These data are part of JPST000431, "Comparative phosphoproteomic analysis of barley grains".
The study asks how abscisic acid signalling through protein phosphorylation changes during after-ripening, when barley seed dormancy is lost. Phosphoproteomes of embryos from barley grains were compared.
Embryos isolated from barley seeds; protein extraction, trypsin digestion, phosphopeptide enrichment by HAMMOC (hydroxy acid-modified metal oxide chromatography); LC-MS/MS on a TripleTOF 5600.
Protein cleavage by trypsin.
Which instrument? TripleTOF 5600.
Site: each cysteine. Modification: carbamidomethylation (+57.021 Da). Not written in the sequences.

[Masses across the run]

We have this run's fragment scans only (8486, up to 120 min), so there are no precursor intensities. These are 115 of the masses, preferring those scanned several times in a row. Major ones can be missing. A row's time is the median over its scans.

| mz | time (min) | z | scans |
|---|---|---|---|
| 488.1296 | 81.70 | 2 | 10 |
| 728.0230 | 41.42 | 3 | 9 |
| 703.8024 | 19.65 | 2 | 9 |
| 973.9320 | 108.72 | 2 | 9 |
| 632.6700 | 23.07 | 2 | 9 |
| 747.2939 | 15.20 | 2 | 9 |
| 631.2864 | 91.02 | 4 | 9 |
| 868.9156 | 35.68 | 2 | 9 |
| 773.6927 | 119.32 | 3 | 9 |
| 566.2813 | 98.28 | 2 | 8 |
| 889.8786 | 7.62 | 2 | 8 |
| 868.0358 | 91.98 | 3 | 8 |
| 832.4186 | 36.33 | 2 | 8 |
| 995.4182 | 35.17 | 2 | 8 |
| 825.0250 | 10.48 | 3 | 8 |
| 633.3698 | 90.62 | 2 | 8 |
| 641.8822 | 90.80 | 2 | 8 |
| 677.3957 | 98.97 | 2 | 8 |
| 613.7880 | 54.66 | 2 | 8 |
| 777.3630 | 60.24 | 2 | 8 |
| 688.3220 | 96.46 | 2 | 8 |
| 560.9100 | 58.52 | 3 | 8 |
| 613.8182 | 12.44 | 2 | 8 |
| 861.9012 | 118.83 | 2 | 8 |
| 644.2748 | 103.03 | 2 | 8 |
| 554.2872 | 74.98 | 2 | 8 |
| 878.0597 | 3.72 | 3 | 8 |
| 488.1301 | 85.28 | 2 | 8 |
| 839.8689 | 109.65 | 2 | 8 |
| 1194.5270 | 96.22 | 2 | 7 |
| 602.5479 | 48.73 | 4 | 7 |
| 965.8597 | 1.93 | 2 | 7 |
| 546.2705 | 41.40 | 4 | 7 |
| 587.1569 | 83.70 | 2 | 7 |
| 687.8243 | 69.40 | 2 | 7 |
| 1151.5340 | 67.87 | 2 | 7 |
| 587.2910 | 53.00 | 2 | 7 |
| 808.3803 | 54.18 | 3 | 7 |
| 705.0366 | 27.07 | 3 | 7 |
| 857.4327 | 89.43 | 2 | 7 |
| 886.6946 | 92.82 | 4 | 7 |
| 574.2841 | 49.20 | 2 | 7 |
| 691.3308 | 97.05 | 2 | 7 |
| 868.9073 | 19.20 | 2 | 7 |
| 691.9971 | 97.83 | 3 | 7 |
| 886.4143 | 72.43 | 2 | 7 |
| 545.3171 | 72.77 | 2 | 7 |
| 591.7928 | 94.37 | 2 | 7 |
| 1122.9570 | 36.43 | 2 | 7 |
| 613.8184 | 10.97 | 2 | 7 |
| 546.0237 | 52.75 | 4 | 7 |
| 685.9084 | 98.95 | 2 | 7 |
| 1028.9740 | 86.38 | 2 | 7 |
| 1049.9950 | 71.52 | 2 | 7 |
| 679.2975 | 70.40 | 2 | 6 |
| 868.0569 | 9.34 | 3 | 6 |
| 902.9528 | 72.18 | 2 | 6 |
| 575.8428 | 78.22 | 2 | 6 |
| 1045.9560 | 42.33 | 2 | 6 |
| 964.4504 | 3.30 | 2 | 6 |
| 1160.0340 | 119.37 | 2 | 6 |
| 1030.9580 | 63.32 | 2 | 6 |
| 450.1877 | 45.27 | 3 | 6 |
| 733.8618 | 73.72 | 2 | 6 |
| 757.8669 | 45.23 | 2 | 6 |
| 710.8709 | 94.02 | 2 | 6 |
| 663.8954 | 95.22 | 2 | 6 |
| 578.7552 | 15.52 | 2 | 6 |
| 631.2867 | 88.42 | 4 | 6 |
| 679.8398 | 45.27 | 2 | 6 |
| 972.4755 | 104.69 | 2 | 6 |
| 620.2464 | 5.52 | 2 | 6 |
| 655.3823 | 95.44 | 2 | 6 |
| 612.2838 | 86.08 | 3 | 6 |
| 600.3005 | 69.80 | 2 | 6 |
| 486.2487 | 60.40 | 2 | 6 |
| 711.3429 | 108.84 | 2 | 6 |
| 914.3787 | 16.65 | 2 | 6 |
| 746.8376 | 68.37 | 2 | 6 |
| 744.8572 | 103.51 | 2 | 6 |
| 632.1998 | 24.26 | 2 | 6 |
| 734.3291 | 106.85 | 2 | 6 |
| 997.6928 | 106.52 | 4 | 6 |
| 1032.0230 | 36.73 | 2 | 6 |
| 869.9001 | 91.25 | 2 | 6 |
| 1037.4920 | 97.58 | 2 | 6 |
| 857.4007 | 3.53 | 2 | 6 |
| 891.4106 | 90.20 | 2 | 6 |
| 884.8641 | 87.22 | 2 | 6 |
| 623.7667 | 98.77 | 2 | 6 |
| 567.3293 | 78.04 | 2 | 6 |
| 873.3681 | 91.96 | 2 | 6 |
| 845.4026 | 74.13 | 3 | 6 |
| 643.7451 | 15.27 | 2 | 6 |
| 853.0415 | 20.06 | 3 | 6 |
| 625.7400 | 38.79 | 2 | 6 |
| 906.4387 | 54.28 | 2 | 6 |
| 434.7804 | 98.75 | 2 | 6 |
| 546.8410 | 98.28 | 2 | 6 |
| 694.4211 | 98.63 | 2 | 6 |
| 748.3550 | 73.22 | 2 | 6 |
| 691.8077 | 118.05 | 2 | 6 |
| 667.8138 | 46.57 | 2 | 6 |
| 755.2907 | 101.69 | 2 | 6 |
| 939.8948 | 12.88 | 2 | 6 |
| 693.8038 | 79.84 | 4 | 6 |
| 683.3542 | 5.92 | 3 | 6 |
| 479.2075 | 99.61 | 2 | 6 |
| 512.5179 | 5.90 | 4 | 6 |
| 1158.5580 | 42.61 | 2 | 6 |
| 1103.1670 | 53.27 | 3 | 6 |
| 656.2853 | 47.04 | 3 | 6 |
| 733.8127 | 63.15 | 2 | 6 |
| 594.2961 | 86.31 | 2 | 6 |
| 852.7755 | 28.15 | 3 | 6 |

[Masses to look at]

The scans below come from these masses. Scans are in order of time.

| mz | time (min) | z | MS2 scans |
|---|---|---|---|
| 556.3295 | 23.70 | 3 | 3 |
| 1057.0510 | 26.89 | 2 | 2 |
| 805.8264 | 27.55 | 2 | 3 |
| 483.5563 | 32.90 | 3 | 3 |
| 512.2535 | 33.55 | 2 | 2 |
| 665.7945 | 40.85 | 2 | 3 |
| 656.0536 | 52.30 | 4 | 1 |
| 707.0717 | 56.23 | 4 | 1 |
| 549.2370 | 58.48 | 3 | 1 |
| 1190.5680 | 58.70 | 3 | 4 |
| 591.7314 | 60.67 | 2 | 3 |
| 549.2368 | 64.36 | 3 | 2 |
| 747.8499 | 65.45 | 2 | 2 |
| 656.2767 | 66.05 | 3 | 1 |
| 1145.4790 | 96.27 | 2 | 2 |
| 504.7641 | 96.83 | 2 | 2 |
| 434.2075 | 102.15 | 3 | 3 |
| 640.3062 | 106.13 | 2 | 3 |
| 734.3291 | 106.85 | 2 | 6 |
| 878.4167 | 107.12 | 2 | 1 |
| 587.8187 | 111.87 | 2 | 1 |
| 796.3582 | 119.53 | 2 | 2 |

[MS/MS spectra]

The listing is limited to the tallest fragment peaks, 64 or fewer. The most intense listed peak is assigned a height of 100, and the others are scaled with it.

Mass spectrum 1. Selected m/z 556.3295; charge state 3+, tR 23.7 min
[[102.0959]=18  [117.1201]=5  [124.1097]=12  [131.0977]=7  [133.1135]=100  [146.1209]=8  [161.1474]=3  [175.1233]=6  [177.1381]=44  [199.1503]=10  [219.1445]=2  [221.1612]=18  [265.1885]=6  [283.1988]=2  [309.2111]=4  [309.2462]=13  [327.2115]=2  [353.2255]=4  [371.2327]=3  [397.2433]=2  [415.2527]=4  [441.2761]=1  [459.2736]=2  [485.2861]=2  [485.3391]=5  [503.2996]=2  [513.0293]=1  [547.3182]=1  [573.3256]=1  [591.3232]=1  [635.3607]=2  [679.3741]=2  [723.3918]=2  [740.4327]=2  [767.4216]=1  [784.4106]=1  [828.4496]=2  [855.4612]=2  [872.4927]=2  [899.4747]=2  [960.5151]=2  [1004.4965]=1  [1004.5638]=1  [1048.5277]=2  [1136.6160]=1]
Assignment: not identified

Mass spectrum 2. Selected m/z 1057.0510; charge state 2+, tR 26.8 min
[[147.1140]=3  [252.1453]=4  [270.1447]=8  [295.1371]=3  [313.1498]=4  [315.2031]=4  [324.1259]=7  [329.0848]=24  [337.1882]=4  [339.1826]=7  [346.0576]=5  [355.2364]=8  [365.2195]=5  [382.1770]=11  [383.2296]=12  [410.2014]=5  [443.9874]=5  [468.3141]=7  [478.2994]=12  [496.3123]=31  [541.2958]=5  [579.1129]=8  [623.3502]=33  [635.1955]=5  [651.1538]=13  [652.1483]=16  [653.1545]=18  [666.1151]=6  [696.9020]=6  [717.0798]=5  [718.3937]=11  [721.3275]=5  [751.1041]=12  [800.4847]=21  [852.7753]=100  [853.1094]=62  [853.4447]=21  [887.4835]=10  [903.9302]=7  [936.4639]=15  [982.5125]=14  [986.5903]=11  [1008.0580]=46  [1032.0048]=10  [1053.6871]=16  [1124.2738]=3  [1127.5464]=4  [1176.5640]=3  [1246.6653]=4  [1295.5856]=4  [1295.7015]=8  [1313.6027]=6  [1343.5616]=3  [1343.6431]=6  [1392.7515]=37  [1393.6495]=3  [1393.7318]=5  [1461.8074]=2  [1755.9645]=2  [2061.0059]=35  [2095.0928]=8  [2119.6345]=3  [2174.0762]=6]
Assignment: KLPSQS[+79.9663]PPPDSVPASTALIK
Confidence: 0.70
Competing matches: KLPS[+79.9663]QSPPPDSVPASTALIK (0.20)
The peaks do not settle the modification site.
Labelled peaks under the best match: 1008.0580 is p-98^2 | 1392.7515 is y14 | 623.3502 is b6-98 | 800.4847 is y8 | 936.4639 is y18^2 | 986.5903 is y10 | 887.4835 is y18-98^2 | 1295.7015 is y13 | 696.9020 is y14^2 | 1313.6027 is b12 | 541.2958 is PASTAL internal | 721.3275 is b6 | 313.1498 is PSQ internal | 1295.5856 is b12-18 | 147.1140 is y1 | 1393.6495 is b13-17 | 1461.8074 is y15-98

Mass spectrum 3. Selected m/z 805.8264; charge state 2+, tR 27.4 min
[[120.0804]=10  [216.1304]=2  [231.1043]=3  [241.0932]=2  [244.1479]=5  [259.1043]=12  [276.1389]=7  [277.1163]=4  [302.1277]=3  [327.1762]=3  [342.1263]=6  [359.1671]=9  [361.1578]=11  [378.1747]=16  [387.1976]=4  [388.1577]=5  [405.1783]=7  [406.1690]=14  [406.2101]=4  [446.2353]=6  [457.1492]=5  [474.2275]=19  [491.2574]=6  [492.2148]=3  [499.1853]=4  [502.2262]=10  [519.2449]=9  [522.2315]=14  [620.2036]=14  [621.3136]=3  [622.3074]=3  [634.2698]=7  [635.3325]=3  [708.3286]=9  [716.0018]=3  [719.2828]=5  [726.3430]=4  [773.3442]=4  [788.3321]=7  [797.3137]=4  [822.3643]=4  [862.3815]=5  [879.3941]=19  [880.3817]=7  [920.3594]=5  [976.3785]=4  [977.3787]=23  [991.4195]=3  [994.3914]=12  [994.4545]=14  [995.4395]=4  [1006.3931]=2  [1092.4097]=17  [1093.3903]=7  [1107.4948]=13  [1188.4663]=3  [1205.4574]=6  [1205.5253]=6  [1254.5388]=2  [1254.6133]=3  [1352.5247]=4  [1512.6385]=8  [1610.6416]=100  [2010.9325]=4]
Assignment: SGNFLDGNSVYDS[+79.9663]R
Confidence: 0.99
Labelled peaks: 977.3787 is y8 | 879.3941 is y8-98 | 1092.4097 is y9 | 406.1690 is b4 | 522.2315 is y4-98 | 620.2036 is y4 | 259.1043 is b3 | 120.0804 is immonium F | 502.2262 is b5-17 | 708.3286 is y6-98 | 359.1671 is y3-98 | 788.3321 is b8-17 | 457.1492 is y3 | 388.1577 is b4-18 | 920.3594 is y7 | 719.2828 is y5 | 797.3137 is p-17^2 | 621.3136 is y5-98 | 1188.4663 is y10-17 | 241.0932 is b3-18

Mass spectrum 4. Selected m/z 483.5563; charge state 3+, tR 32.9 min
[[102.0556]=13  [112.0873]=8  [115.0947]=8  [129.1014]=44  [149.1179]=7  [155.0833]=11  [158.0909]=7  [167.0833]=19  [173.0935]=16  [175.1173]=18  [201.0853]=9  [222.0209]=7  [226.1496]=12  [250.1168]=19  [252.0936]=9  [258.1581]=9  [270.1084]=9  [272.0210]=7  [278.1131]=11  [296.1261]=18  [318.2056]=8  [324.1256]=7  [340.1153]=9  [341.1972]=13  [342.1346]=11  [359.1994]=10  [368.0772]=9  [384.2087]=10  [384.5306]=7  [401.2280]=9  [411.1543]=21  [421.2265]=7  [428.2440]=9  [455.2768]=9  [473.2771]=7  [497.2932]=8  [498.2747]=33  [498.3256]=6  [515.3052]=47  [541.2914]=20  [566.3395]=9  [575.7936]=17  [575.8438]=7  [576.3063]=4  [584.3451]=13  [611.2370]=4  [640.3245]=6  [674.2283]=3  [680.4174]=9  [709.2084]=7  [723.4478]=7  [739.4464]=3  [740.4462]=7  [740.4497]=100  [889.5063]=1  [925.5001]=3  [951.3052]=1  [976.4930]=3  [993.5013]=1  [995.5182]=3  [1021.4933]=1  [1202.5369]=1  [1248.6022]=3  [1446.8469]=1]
Assignment: AES[+79.9663]PEDPKPSRR
Confidence: 0.99
Labelled peaks: 740.4497 is y6 | 515.3052 is y4 | 498.2747 is y4-17 | 541.2914 is y9^2 | 175.1173 is y1 | 575.7936 is y10-98^2 | 173.0935 is a2 | 102.0556 is immonium E | 201.0853 is b2 | 428.2440 is y7^2 | 258.1581 is y4^2 | 401.2280 is y3-17 | 270.1084 is b3-98 | 566.3395 is PKPSR internal | 112.0873 is immonium R-17 | 497.2932 is y4-18 | 158.0909 is y1-17 | 709.2084 is b6 | 640.3245 is y11-98^2 | 611.2370 is b6-98

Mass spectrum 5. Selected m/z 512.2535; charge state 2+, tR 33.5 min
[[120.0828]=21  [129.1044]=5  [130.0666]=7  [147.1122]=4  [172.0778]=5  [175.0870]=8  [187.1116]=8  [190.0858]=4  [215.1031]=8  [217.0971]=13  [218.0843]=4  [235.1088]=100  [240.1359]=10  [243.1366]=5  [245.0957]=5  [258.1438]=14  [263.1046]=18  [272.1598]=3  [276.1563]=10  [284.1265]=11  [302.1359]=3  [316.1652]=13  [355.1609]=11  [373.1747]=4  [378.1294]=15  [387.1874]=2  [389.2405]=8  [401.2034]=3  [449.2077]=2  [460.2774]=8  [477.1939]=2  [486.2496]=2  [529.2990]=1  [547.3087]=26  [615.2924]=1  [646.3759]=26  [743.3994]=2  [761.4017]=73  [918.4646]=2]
Assignment: DFDVSALEK
Confidence: 0.99
Labelled peaks: 235.1088 is a2 | 761.4017 is y7 | 547.3087 is y5 | 646.3759 is y6 | 120.0828 is immonium F | 263.1046 is b2 | 378.1294 is b3 | 258.1438 is y2-18 | 284.1265 is DVS-18 internal | 276.1563 is y2 | 460.2774 is y4 | 389.2405 is y3 | 215.1031 is DV internal | 245.0957 is b2-18 | 373.1747 is DVSA internal | 147.1122 is y1 | 401.2034 is SALE internal | 302.1359 is DVS internal | 272.1598 is SAL internal | 477.1939 is b4 | 743.3994 is y7-18 | 529.2990 is y5-18

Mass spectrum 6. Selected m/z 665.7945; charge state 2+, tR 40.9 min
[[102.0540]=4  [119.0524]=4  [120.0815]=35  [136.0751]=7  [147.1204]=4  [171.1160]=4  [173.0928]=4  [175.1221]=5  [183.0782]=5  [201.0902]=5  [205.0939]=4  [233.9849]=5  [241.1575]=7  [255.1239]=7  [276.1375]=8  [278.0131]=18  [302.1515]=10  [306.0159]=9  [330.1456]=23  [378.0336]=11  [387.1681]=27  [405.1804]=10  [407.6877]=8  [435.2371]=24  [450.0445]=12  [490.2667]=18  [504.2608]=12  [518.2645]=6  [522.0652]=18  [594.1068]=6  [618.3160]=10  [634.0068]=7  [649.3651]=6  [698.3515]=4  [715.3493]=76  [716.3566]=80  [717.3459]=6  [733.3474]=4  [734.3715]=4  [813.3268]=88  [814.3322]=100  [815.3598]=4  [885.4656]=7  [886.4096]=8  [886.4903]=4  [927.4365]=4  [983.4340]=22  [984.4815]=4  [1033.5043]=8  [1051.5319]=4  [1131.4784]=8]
Assignment: EAFGLPNS[+79.9663]PYR
Confidence: 0.99
Labelled peaks: 813.3268 is y6 | 715.3493 is y6-98 | 120.0815 is immonium F | 387.1681 is b4-18 | 435.2371 is y3 | 330.1456 is b3-18 | 983.4340 is y8 | 490.2667 is a5 | 504.2608 is y4-98 | 618.3160 is y5-98 | 405.1804 is b4 | 276.1375 is AFG internal | 885.4656 is y8-98 | 136.0751 is immonium Y | 518.2645 is b5 | 183.0782 is b2-18 | 175.1221 is y1 | 201.0902 is b2 | 102.0540 is a1 | 171.1160 is GL internal | 173.0928 is a2

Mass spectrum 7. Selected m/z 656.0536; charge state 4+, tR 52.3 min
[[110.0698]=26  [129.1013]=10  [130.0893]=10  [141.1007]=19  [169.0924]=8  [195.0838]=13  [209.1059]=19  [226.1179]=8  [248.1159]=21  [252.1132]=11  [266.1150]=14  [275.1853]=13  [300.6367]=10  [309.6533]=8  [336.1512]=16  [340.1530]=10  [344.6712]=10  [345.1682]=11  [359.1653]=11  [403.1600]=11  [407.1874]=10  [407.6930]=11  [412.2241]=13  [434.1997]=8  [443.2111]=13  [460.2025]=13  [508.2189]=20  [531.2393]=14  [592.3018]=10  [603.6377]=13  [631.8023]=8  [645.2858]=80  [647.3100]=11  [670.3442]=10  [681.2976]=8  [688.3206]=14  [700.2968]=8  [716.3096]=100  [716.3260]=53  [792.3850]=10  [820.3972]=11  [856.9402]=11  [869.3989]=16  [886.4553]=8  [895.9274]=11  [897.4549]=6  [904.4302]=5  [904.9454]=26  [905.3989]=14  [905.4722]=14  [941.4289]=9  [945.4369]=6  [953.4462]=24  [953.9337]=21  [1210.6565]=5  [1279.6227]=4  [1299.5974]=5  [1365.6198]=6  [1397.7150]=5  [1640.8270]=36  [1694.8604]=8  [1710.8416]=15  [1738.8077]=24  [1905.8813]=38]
Assignment: AHGHGANAPAGGTTAS[+79.9663]SRGTELQHGAK
Confidence: 0.35
Competing matches: AHGHGANAPAGGTT[+79.9663]ASSRGTELQHGAK (0.20); AHGHGANAPAGGT[+79.9663]TASSRGTELQHGAK (0.15); AHGHGANAPAGGTTASS[+79.9663]RGTELQHGAK (0.15)
The peaks do not settle the modification site.
Labelled peaks under the best match: 645.2858 is b7 | 716.3260 is b8 | 1905.8813 is y19 | 110.0698 is immonium H | 953.4462 is y19^2 | 248.1159 is b3-18 | 209.1059 is b2 | 869.3989 is y17^2 | 1710.8416 is y18-98 | 531.2393 is b6 | 688.3206 is a8 | 412.2241 is y4 | 460.2025 is b5 | 820.3972 is y17-98^2 | 895.9274 is y18-18^2 | 129.1013 is y1-18 | 407.1874 is b9^2 | 592.3018 is y11^2 | 792.3850 is b18-98^2 | 941.4289 is b11 | 226.1179 is PAG internal | 434.1997 is b10-17^2

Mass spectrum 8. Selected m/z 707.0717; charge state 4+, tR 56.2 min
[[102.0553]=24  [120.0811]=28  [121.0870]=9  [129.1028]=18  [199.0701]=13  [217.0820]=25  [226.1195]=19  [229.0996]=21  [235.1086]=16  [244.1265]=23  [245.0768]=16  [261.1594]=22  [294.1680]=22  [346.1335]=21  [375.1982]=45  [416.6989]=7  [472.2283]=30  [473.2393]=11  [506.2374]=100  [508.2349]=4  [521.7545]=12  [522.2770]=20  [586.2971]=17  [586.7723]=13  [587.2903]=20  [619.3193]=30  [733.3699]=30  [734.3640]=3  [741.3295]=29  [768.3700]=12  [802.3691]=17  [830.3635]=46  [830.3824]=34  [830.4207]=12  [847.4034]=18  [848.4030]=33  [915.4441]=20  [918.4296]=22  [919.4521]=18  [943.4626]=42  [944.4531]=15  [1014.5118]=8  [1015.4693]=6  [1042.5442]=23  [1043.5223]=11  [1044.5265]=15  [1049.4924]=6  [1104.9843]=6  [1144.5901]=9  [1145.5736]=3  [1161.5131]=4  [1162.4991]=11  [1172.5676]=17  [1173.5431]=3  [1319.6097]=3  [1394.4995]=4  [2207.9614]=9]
Assignment: RHFCGTALVEFSEEDEANNIMNNK
Confidence: 0.99
Labelled peaks: 506.2374 is y4 | 830.3635 is b7 | 375.1982 is y3 | 943.4626 is b8 | 830.3824 is y7-17 | 472.2283 is b8^2 | 619.3193 is y5 | 733.3699 is y6 | 741.3295 is b6-18 | 120.0811 is immonium F | 217.0820 is SE internal | 102.0553 is immonium E | 244.1265 is y2-17 | 1042.5442 is b9 | 261.1594 is y2 | 918.4296 is y8 | 294.1680 is b2 | 847.4034 is y7 | 129.1028 is y1-18 | 586.2971 is b10^2 | 235.1086 is FS internal | 245.0768 is ED internal | 199.0701 is SE-18 internal | 1162.4991 is y10 | 2207.9614 is y20-17

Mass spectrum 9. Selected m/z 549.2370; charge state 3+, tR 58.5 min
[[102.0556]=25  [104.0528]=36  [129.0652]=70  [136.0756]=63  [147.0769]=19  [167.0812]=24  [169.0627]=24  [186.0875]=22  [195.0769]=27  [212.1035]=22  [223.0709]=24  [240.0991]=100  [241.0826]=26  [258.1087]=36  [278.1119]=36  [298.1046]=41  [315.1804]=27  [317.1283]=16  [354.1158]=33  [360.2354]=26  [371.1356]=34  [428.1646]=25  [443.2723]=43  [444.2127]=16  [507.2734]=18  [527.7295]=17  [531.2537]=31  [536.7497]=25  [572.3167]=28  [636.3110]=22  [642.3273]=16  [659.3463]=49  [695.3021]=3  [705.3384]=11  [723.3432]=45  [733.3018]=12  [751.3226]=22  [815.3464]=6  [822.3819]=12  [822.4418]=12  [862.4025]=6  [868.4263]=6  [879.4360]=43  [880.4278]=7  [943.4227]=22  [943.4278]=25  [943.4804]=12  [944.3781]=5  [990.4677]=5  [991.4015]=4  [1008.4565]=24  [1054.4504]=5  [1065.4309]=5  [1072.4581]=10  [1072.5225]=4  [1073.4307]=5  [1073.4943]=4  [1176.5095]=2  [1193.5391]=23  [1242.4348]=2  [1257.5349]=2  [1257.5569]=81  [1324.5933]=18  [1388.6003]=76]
Assignment: EQMGQEGYSEM[+15.9949]GRK
Confidence: 0.99
Labelled peaks: 240.0991 is b2-18 | 1257.5569 is y11 | 1388.6003 is y12 | 136.0756 is immonium Y | 659.3463 is y6-64 | 723.3432 is y6 | 443.2723 is y4-64 | 879.4360 is y8-64 | 258.1087 is b2 | 104.0528 is immonium M | 371.1356 is b3-18 | 572.3167 is y5-64 | 241.0826 is b2-17 | 360.2354 is y3 | 536.7497 is y9^2 | 102.0556 is a1 | 428.1646 is b4-18 | 943.4278 is y8 | 636.3110 is y5 | 186.0875 is GQ internal | 507.2734 is y4 | 1324.5933 is y12-64 | 527.7295 is y9-18^2 | 317.1283 is QMG internal | 705.3384 is y6-18 | 1072.4581 is y9 | 1054.4504 is y9-18

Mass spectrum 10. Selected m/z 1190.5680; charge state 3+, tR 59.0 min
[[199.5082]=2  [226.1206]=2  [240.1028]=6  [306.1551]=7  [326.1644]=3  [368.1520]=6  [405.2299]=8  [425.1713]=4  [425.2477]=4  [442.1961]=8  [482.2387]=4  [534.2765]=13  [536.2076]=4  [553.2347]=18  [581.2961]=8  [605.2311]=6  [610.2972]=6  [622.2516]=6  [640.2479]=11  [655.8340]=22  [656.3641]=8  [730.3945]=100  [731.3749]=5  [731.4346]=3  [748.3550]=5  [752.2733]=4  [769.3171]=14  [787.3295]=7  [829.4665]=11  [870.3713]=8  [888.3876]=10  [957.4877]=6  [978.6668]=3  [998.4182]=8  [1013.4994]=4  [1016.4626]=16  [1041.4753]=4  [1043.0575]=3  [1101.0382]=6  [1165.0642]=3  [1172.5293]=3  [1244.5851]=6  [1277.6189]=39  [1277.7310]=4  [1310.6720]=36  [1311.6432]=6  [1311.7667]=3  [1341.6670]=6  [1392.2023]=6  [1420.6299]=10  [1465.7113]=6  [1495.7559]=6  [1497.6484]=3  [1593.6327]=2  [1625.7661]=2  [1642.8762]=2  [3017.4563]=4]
Assignment: [-17.0265]-QQQGQSFTQPQQQQSQSFGQPQQQVPVEVMR
Confidence: 0.99
Labelled peaks: 730.3945 is y6 | 1277.6189 is y22^2 | 1310.6720 is y11 | 553.2347 is b5 | 1016.4626 is b9 | 769.3171 is b7-18 | 534.2765 is y4 | 829.4665 is y7 | 888.3876 is b8 | 870.3713 is b8-18 | 405.2299 is y3 | 998.4182 is b9-18 | 306.1551 is y2 | 787.3295 is b7 | 368.1520 is b3 | 622.2516 is b6-18 | 1101.0382 is y19^2 | 1341.6670 is y23^2 | 1392.2023 is y24^2 | 1465.7113 is y25^2 | 1495.7559 is y13 | 425.1713 is b4 | 536.2076 is b5-17 | 3017.4563 is y26 | 1165.0642 is y20^2 | 1497.6484 is b13

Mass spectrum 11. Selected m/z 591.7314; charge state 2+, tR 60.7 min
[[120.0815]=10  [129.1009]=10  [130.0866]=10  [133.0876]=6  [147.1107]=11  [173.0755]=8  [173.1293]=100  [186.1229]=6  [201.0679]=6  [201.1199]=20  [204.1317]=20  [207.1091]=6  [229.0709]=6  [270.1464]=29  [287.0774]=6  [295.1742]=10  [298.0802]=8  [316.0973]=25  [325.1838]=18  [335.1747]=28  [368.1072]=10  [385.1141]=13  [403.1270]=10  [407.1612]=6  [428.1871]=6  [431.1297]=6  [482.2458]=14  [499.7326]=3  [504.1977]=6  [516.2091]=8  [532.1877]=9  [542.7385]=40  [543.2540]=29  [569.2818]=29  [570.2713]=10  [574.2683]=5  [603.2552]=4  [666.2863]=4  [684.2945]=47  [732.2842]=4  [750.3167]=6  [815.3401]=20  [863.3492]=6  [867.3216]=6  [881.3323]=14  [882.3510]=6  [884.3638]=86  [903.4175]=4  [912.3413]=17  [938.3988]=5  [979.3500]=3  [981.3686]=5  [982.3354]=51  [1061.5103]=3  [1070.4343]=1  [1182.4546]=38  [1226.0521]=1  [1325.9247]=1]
Assignment: SLS[+79.9663]MDSFMGK
Confidence: 0.99
Labelled peaks: 173.1293 is a2 | 884.3638 is y8-98 | 982.3354 is y8 | 684.2945 is y6 | 542.7385 is p-98^2 | 1182.4546 is p | 569.2818 is y5 | 270.1464 is b3-98 | 335.1747 is y3 | 815.3401 is y7 | 204.1317 is y2 | 201.1199 is b2 | 482.2458 is y4 | 881.3323 is b8-98 | 147.1107 is y1 | 120.0815 is immonium F | 129.1009 is y1-18 | 130.0866 is y1-17 | 516.2091 is b5-98 | 186.1229 is y2-18 | 750.3167 is b7-98 | 603.2552 is b6-98 | 666.2863 is y6-18

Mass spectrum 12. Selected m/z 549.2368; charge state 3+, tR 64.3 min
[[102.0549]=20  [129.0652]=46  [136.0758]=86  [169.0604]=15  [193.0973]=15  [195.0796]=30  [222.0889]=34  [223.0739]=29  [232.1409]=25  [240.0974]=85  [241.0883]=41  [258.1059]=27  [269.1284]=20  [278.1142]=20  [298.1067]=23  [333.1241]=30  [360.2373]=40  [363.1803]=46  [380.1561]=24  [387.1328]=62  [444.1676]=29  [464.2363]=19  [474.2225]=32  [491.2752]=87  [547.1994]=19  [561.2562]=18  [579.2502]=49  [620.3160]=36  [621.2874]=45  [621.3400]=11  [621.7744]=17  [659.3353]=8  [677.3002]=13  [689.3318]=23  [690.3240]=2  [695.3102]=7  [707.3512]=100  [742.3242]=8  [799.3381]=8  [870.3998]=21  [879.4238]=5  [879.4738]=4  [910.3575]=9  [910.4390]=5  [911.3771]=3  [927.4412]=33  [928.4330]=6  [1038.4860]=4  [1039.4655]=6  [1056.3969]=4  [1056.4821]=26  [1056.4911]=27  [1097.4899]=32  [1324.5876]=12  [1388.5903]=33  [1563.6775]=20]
Same precursor as scan 9, but 6 min later. A modification may sit on another residue here, which would move the fragments between the two sites. The peaks in common include that scan's b2, y3 and y12.
Assignment: EQM[+15.9949]GQEGYSEMGRK
Confidence: 0.99
Labelled peaks: 707.3512 is y6 | 491.2752 is y4 | 136.0758 is immonium Y | 240.0974 is b2-18 | 387.1328 is b3-18 | 621.2874 is y11^2 | 360.2373 is y3 | 620.3160 is y5 | 927.4412 is y8 | 1388.5903 is y12 | 333.1241 is QM[+15.9949]G internal | 258.1059 is b2 | 1056.4821 is y9 | 689.3318 is y6-18 | 870.3998 is y7 | 102.0549 is a1 | 1324.5876 is y12-64 | 1039.4655 is y9-17 | 1038.4860 is y9-18 | 690.3240 is y6-17

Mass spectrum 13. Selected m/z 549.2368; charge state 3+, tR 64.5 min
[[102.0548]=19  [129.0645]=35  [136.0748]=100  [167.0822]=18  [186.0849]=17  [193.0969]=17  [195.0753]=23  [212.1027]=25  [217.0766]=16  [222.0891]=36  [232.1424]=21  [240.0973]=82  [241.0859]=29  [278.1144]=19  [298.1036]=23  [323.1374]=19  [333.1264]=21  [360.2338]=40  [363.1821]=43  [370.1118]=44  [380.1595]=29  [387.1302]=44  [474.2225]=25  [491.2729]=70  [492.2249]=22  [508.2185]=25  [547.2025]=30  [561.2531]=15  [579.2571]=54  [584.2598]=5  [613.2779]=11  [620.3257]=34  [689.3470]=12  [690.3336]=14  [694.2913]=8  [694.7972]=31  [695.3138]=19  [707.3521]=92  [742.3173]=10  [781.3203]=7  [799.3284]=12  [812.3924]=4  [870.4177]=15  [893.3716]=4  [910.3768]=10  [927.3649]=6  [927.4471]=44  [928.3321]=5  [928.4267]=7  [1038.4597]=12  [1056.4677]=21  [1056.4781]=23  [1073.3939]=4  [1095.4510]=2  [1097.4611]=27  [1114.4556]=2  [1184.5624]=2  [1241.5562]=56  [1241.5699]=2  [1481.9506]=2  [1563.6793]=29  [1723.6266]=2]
The same precursor as scan 12 and at about the same time. Recurring here: that scan's y3, y4, y5, y6, y7, y8 and y9.
Assignment: EQM[+15.9949]GQEGYSEMGRK
Confidence: 0.99
Labelled peaks: 136.0748 is immonium Y | 707.3521 is y6 | 240.0973 is b2-18 | 491.2729 is y4 | 1241.5562 is y11 | 927.4471 is y8 | 387.1302 is b3-18 | 360.2338 is y3 | 620.3257 is y5 | 694.7972 is y12^2 | 241.0859 is b2-17 | 1056.4781 is y9 | 102.0548 is a1 | 870.4177 is y7 | 690.3336 is y6-17 | 689.3470 is y6-18 | 1038.4597 is y9-18 | 584.2598 is y10-17^2

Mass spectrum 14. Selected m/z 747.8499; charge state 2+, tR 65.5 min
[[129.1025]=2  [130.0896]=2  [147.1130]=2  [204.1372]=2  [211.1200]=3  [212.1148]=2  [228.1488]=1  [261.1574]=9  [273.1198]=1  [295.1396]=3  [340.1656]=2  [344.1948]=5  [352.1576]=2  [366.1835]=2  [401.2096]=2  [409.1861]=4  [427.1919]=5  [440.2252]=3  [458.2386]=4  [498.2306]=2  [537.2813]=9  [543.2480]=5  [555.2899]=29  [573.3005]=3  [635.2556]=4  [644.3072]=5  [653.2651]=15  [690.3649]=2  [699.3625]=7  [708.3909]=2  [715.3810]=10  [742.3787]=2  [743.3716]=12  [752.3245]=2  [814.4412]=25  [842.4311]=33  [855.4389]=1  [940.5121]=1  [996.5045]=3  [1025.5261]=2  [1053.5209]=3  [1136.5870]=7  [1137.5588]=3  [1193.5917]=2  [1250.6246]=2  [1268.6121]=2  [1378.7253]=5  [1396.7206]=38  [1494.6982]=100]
Assignment: AREGETVVPGGT[+79.9663]GGK
Confidence: 0.99
Labelled peaks: 1494.6982 is p | 842.4311 is b8 | 555.2899 is y7-98 | 814.4412 is a8 | 653.2651 is y7 | 743.3716 is b7 | 261.1574 is y3 | 1136.5870 is b12-98 | 543.2480 is b5 | 344.1948 is y4-98 | 644.3072 is b6 | 458.2386 is y6-98 | 635.2556 is y7-18 | 996.5045 is b10 | 211.1200 is b2-17 | 1053.5209 is b11 | 147.1130 is y1 | 204.1372 is y2 | 340.1656 is b3-17 | 401.2096 is y5-98 | 129.1025 is y1-18 | 1193.5917 is b13-98 | 752.3245 is y8 | 1250.6246 is b14-98 | 228.1488 is b2

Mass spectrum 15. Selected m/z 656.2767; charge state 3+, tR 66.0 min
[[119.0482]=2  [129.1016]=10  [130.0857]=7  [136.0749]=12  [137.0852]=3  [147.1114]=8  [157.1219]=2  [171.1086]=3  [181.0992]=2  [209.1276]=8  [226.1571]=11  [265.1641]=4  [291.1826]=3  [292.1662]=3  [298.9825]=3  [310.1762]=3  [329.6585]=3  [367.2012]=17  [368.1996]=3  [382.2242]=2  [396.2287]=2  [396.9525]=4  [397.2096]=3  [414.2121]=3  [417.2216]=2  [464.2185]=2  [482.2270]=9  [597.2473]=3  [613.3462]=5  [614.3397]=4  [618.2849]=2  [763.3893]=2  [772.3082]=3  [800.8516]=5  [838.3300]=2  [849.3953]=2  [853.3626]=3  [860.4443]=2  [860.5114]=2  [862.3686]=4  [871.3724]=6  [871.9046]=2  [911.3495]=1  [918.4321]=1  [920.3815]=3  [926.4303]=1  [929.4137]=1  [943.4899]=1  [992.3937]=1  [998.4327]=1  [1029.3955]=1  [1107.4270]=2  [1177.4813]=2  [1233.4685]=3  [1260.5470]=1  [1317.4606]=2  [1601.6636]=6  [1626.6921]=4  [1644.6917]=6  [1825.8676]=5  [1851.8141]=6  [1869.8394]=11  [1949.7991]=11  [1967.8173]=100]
Assignment: KPTSGGGRY[+79.9663]EQEDDGYK
Confidence: 0.75
Competing matches: KPTS[+79.9663]GGGRYEQEDDGYK (0.10); KPT[+79.9663]SGGGRYEQEDDGYK (0.05)
The peaks do not settle the modification site.
Labelled peaks under the best match: 367.2012 is y3 | 136.0749 is immonium Y | 226.1571 is b2 | 129.1016 is y1-18 | 482.2270 is y4 | 147.1114 is y1 | 209.1276 is b2-17 | 130.0857 is y1-17 | 310.1762 is y2 | 292.1662 is y2-18 | 597.2473 is y5 | 397.2096 is b4-17 | 396.2287 is b4-18 | 464.2185 is y4-18 | 911.3495 is y16-17^2

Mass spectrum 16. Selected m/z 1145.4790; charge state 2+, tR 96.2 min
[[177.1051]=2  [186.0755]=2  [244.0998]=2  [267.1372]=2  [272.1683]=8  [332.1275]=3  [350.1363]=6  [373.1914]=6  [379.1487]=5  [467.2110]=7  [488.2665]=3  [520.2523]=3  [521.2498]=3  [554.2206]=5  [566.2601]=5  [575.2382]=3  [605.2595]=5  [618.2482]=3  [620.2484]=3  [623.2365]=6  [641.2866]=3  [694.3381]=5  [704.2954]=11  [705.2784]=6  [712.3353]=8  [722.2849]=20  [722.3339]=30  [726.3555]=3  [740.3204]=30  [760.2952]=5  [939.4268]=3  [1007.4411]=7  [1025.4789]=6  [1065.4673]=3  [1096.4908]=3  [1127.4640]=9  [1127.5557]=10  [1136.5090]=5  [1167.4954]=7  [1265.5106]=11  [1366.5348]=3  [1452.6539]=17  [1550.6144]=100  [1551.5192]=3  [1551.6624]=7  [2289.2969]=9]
Assignment: GFFDSSVPSTPMYNSSFS[+79.9663]PR
Confidence: 0.80
Competing matches: GFFDSSVPSTPMYNSS[+79.9663]FSPR (0.05)
The peaks do not settle the modification site.
Labelled peaks under the best match: 1550.6144 is y13 | 740.3204 is b7 | 1452.6539 is y13-98 | 1265.5106 is y10 | 272.1683 is y2 | 1007.4411 is b10-18 | 1167.4954 is y10-98 | 623.2365 is b6-18 | 554.2206 is b5 | 760.2952 is y6 | 488.2665 is y4-98 | 939.4268 is y8-98 | 1096.4908 is p-98^2 | 1366.5348 is y11 | 177.1051 is a2

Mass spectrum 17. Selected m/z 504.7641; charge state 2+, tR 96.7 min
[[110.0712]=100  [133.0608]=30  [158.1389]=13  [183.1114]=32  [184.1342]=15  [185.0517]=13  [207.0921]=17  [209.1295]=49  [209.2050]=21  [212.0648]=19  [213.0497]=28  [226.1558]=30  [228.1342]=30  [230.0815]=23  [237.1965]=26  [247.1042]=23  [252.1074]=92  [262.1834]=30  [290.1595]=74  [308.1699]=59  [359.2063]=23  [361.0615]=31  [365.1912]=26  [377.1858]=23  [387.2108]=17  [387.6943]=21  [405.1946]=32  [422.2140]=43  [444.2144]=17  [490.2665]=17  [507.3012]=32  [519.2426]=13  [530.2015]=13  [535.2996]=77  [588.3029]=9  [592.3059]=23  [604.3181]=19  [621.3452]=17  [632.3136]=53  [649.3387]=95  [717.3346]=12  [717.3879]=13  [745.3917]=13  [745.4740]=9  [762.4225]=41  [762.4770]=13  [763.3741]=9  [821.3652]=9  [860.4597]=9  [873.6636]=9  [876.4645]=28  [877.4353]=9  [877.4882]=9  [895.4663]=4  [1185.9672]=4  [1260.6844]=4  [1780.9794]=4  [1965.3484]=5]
Assignment: GIHNLNLNN
Confidence: 0.99
Labelled peaks: 110.0712 is immonium H | 649.3387 is b6 | 252.1074 is HN internal | 535.2996 is b5 | 290.1595 is b3-18 | 308.1699 is b3 | 632.3136 is b6-17 | 422.2140 is b4 | 762.4225 is b7 | 507.3012 is a5 | 133.0608 is y1 | 228.1342 is NL internal | 876.4645 is b8 | 365.1912 is IHN internal | 247.1042 is y2 | 621.3452 is a6 | 745.3917 is b7-17

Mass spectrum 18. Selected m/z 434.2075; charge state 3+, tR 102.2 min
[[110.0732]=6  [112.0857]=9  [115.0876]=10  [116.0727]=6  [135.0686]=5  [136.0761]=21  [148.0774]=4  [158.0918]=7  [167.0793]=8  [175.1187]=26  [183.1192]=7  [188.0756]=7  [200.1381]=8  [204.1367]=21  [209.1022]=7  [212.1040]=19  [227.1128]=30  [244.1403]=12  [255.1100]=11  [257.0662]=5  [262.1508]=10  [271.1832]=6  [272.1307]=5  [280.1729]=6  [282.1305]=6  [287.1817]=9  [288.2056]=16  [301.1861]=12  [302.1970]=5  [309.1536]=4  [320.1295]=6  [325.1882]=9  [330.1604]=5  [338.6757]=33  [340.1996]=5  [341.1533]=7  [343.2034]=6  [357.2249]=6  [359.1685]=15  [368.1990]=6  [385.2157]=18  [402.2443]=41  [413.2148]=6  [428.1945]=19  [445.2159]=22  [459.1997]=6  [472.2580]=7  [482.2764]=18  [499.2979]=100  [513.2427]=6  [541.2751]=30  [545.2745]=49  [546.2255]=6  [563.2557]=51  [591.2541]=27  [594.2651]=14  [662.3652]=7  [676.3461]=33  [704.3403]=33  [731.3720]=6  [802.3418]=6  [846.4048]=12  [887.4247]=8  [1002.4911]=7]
Assignment: ISRDS[+79.9663]YPNLR
Confidence: 0.98
Labelled peaks: 499.2979 is y4 | 545.2745 is y9-98^2 | 402.2443 is y3 | 704.3403 is b6-98 | 541.2751 is b5-98 | 175.1187 is y1 | 136.0761 is immonium Y | 212.1040 is PN internal | 428.1945 is p-18^3 | 482.2764 is y4-17 | 385.2157 is y3-17 | 288.2056 is y2 | 359.1685 is SRD internal | 594.2651 is y9^2 | 846.4048 is y7-98 | 244.1403 is SR internal | 112.0857 is immonium R-17 | 325.1882 is PNL internal | 158.0918 is y1-17 | 662.3652 is y5 | 472.2580 is b4 | 731.3720 is y6-98 | 357.2249 is b3 | 320.1295 is b5^2 | 340.1996 is b3-17

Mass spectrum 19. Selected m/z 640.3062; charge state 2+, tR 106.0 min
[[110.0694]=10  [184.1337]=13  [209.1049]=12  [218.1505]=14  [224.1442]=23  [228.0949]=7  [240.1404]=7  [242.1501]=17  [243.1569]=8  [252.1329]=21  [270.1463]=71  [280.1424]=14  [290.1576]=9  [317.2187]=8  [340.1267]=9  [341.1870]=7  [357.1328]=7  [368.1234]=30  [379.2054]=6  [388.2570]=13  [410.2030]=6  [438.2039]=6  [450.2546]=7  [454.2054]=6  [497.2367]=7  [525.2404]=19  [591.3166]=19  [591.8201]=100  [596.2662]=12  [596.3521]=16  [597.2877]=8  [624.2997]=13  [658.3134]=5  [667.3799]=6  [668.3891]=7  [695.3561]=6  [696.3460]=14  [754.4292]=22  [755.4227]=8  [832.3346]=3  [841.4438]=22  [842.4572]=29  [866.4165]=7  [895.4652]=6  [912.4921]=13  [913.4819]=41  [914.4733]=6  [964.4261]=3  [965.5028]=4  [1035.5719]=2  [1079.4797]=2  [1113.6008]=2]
Assignment: S[+79.9663]SLASSAAHAVAK
Confidence: 0.65
Competing matches: SS[+79.9663]LASSAAHAVAK (0.30)
The peaks do not settle the modification site.
Labelled peaks under the best match: 270.1463 is b3-98 | 368.1234 is b3 | 754.4292 is y8 | 591.3166 is p-98^2 | 242.1501 is AVA internal | 596.3521 is y6 | 218.1505 is y2 | 280.1424 is AAH internal | 388.2570 is y4 | 912.4921 is y10 | 110.0694 is immonium H | 340.1267 is a3 | 317.2187 is y3 | 341.1870 is b4-98 | 895.4652 is y10-17

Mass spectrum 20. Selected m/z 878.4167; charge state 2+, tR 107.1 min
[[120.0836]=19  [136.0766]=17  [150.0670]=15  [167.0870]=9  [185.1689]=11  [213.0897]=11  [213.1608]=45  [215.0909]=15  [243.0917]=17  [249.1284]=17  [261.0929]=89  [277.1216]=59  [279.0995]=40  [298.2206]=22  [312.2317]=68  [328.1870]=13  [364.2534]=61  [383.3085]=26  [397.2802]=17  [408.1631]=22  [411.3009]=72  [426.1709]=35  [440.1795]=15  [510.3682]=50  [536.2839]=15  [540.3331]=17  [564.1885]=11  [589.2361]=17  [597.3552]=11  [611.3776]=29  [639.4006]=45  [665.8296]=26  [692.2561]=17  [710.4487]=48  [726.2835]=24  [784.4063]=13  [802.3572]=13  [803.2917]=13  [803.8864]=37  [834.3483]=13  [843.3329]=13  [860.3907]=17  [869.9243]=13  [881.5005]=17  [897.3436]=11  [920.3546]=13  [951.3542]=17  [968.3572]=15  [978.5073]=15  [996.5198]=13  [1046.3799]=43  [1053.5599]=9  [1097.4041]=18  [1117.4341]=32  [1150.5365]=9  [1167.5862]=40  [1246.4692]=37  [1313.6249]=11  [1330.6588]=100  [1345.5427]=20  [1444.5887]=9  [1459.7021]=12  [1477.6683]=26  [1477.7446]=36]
Assignment: IVVVVEAGNDGNYFEM
Confidence: 0.99
Labelled peaks: 1330.6588 is b13 | 261.0929 is y2-18 | 411.3009 is b4 | 312.2317 is b3 | 277.1216 is FE internal | 510.3682 is b5 | 710.4487 is b7 | 213.1608 is b2 | 639.4006 is b6 | 1046.3799 is y9 | 279.0995 is y2 | 1167.5862 is b12 | 1246.4692 is y11 | 1477.7446 is b14 | 426.1709 is y3 | 1117.4341 is y10 | 408.1631 is y3-18 | 1345.5427 is y12 | 120.0836 is immonium F | 136.0766 is immonium Y | 397.2802 is VVVV internal | 589.2361 is y4 | 881.5005 is b9 | 978.5073 is b10-18 | 440.1795 is YFE internal | 996.5198 is b10 | 328.1870 is VVE internal | 1459.7021 is b14-18 | 1313.6249 is b13-17 | 1444.5887 is y13 | 1053.5599 is b11

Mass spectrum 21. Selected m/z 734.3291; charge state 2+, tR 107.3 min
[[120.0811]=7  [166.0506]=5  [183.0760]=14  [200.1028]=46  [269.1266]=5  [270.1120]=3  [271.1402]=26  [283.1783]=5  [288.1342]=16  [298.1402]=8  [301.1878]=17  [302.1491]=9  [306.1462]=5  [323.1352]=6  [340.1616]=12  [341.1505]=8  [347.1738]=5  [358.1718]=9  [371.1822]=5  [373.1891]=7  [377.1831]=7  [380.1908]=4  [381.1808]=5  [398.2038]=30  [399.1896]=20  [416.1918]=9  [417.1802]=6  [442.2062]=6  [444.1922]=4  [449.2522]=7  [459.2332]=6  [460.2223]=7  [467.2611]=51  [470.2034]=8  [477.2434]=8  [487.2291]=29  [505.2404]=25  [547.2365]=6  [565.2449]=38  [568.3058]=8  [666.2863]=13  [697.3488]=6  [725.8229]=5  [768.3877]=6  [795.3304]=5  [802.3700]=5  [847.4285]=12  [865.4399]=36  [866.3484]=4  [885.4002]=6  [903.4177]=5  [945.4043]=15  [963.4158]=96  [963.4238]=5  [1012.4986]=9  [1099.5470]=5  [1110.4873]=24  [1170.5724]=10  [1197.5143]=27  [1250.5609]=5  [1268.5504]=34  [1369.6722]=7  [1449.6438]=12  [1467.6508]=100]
Assignment: AQASFPAETPS[+79.9663]PGK
Confidence: 0.99
Labelled peaks: 1467.6508 is p | 963.4158 is y9 | 467.2611 is y5-98 | 200.1028 is b2 | 565.2449 is y5 | 865.4399 is y9-98 | 1268.5504 is y12 | 487.2291 is b5-18 | 1197.5143 is y11 | 271.1402 is b3 | 505.2404 is b5 | 1110.4873 is y10 | 399.1896 is PAET internal | 301.1878 is y3 | 288.1342 is ASF-18 internal | 945.4043 is y9-18 | 183.0760 is b2-17 | 666.2863 is y6 | 340.1616 is b4-18 | 1170.5724 is y12-98 | 1012.4986 is y10-98 | 358.1718 is b4 | 568.3058 is y6-98 | 298.1402 is PAE internal | 477.2434 is a5 | 341.1505 is b4-17 | 120.0811 is immonium F | 547.2365 is y5-18 | 768.3877 is y8-98 | 697.3488 is y7-98 | 885.4002 is b9-18 | 306.1462 is ASF internal | 802.3700 is b8 | 795.3304 is y7 | 283.1783 is y3-18 | 725.8229 is p-17^2 | 1250.5609 is y12-18 | 1099.5470 is y11-98 | 903.4177 is b9

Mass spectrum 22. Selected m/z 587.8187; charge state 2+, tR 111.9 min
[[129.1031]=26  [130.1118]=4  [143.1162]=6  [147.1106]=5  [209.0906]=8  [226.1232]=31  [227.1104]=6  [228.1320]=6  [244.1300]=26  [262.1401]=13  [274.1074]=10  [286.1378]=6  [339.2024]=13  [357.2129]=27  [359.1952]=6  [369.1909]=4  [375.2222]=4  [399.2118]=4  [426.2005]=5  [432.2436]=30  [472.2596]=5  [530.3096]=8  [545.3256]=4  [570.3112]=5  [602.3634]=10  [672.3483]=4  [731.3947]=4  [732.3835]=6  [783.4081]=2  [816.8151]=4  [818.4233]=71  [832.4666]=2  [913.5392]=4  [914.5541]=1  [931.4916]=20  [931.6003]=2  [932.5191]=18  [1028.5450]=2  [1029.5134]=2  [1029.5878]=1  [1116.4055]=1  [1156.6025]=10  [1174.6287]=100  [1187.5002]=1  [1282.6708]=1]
Assignment: DKISEGLGLDK
Confidence: 0.99
Labelled peaks: 1174.6287 is p | 818.4233 is y8 | 432.2436 is y4 | 357.2129 is b3 | 129.1031 is y1-18 | 244.1300 is b2 | 931.4916 is y9 | 339.2024 is b3-18 | 262.1401 is y2 | 530.3096 is y10^2 | 228.1320 is GLG internal | 286.1378 is GLD internal | 147.1106 is y1 | 375.2222 is y3 | 545.3256 is y5 | 731.3947 is y7 | 1028.5450 is b10

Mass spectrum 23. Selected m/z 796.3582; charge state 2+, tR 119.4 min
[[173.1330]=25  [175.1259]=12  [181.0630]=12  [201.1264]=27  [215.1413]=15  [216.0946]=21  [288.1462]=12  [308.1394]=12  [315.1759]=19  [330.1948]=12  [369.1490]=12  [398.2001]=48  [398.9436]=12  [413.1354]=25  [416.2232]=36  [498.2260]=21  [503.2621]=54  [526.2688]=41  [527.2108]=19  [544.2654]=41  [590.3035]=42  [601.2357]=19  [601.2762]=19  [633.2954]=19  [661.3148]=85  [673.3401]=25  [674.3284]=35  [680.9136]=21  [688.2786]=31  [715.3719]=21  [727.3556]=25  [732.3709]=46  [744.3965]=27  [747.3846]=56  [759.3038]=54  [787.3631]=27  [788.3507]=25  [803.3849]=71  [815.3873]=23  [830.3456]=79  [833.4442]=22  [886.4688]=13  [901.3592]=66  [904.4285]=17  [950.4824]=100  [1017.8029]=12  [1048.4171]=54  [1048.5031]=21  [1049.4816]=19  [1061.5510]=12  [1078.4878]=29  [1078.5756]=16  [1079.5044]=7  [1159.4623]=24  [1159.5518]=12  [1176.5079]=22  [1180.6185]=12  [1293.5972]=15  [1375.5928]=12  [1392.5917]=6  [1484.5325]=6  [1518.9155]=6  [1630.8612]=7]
Assignment: SLNTQFAAASSTAS[+79.9663]R
Confidence: 0.80
Competing matches: SLNTQFAAASS[+79.9663]TASR (0.10); SLNTQFAAASST[+79.9663]ASR (0.05)
The peaks do not settle the modification site.
Labelled peaks under the best match: 950.4824 is y10-98 | 661.3148 is y7-98 | 830.3456 is y8 | 747.3846 is p-98^2 | 759.3038 is y7 | 503.2621 is y5-98 | 398.2001 is b4-18 | 732.3709 is y8-98 | 544.2654 is b5 | 526.2688 is b5-18 | 416.2232 is y4-98 | 688.2786 is y6 | 201.1264 is b2 | 787.3631 is p-18^2 | 673.3401 is b6-18 | 1159.4623 is y11-17 | 1176.5079 is y11 | 315.1759 is y3-98 | 601.2357 is y5 | 1293.5972 is y13-98

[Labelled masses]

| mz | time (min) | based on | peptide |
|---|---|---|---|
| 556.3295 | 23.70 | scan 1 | unlabelled |
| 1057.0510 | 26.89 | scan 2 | KLPSQS[+79.9663]PPPDSVPASTALIK (site uncertain) |
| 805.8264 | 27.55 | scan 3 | SGNFLDGNSVYDS[+79.9663]R |
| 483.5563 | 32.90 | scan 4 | AES[+79.9663]PEDPKPSRR |
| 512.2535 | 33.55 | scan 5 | DFDVSALEK |
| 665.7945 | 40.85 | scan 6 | EAFGLPNS[+79.9663]PYR |
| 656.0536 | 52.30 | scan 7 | AHGHGANAPAGGTTAS[+79.9663]SRGTELQHGAK (site uncertain) |
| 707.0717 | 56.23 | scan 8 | RHFCGTALVEFSEEDEANNIMNNK |
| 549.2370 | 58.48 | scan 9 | EQMGQEGYSEM[+15.9949]GRK |
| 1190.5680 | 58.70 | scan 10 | [-17.0265]-QQQGQSFTQPQQQQSQSFGQPQQQVPVEVMR |
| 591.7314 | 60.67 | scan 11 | SLS[+79.9663]MDSFMGK |
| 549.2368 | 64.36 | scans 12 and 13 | EQM[+15.9949]GQEGYSEMGRK |
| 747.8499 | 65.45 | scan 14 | AREGETVVPGGT[+79.9663]GGK |
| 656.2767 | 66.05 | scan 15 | KPTSGGGRY[+79.9663]EQEDDGYK (site uncertain) |
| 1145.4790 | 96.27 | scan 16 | GFFDSSVPSTPMYNSSFS[+79.9663]PR (site uncertain) |
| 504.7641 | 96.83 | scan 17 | GIHNLNLNN |
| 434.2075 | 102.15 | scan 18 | ISRDS[+79.9663]YPNLR |
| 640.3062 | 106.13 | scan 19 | S[+79.9663]SLASSAAHAVAK (site uncertain) |
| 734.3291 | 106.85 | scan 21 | AQASFPAETPS[+79.9663]PGK |
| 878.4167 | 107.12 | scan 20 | IVVVVEAGNDGNYFEM |
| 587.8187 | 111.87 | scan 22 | DKISEGLGLDK |
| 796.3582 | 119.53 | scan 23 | SLNTQFAAASSTAS[+79.9663]R (site uncertain) |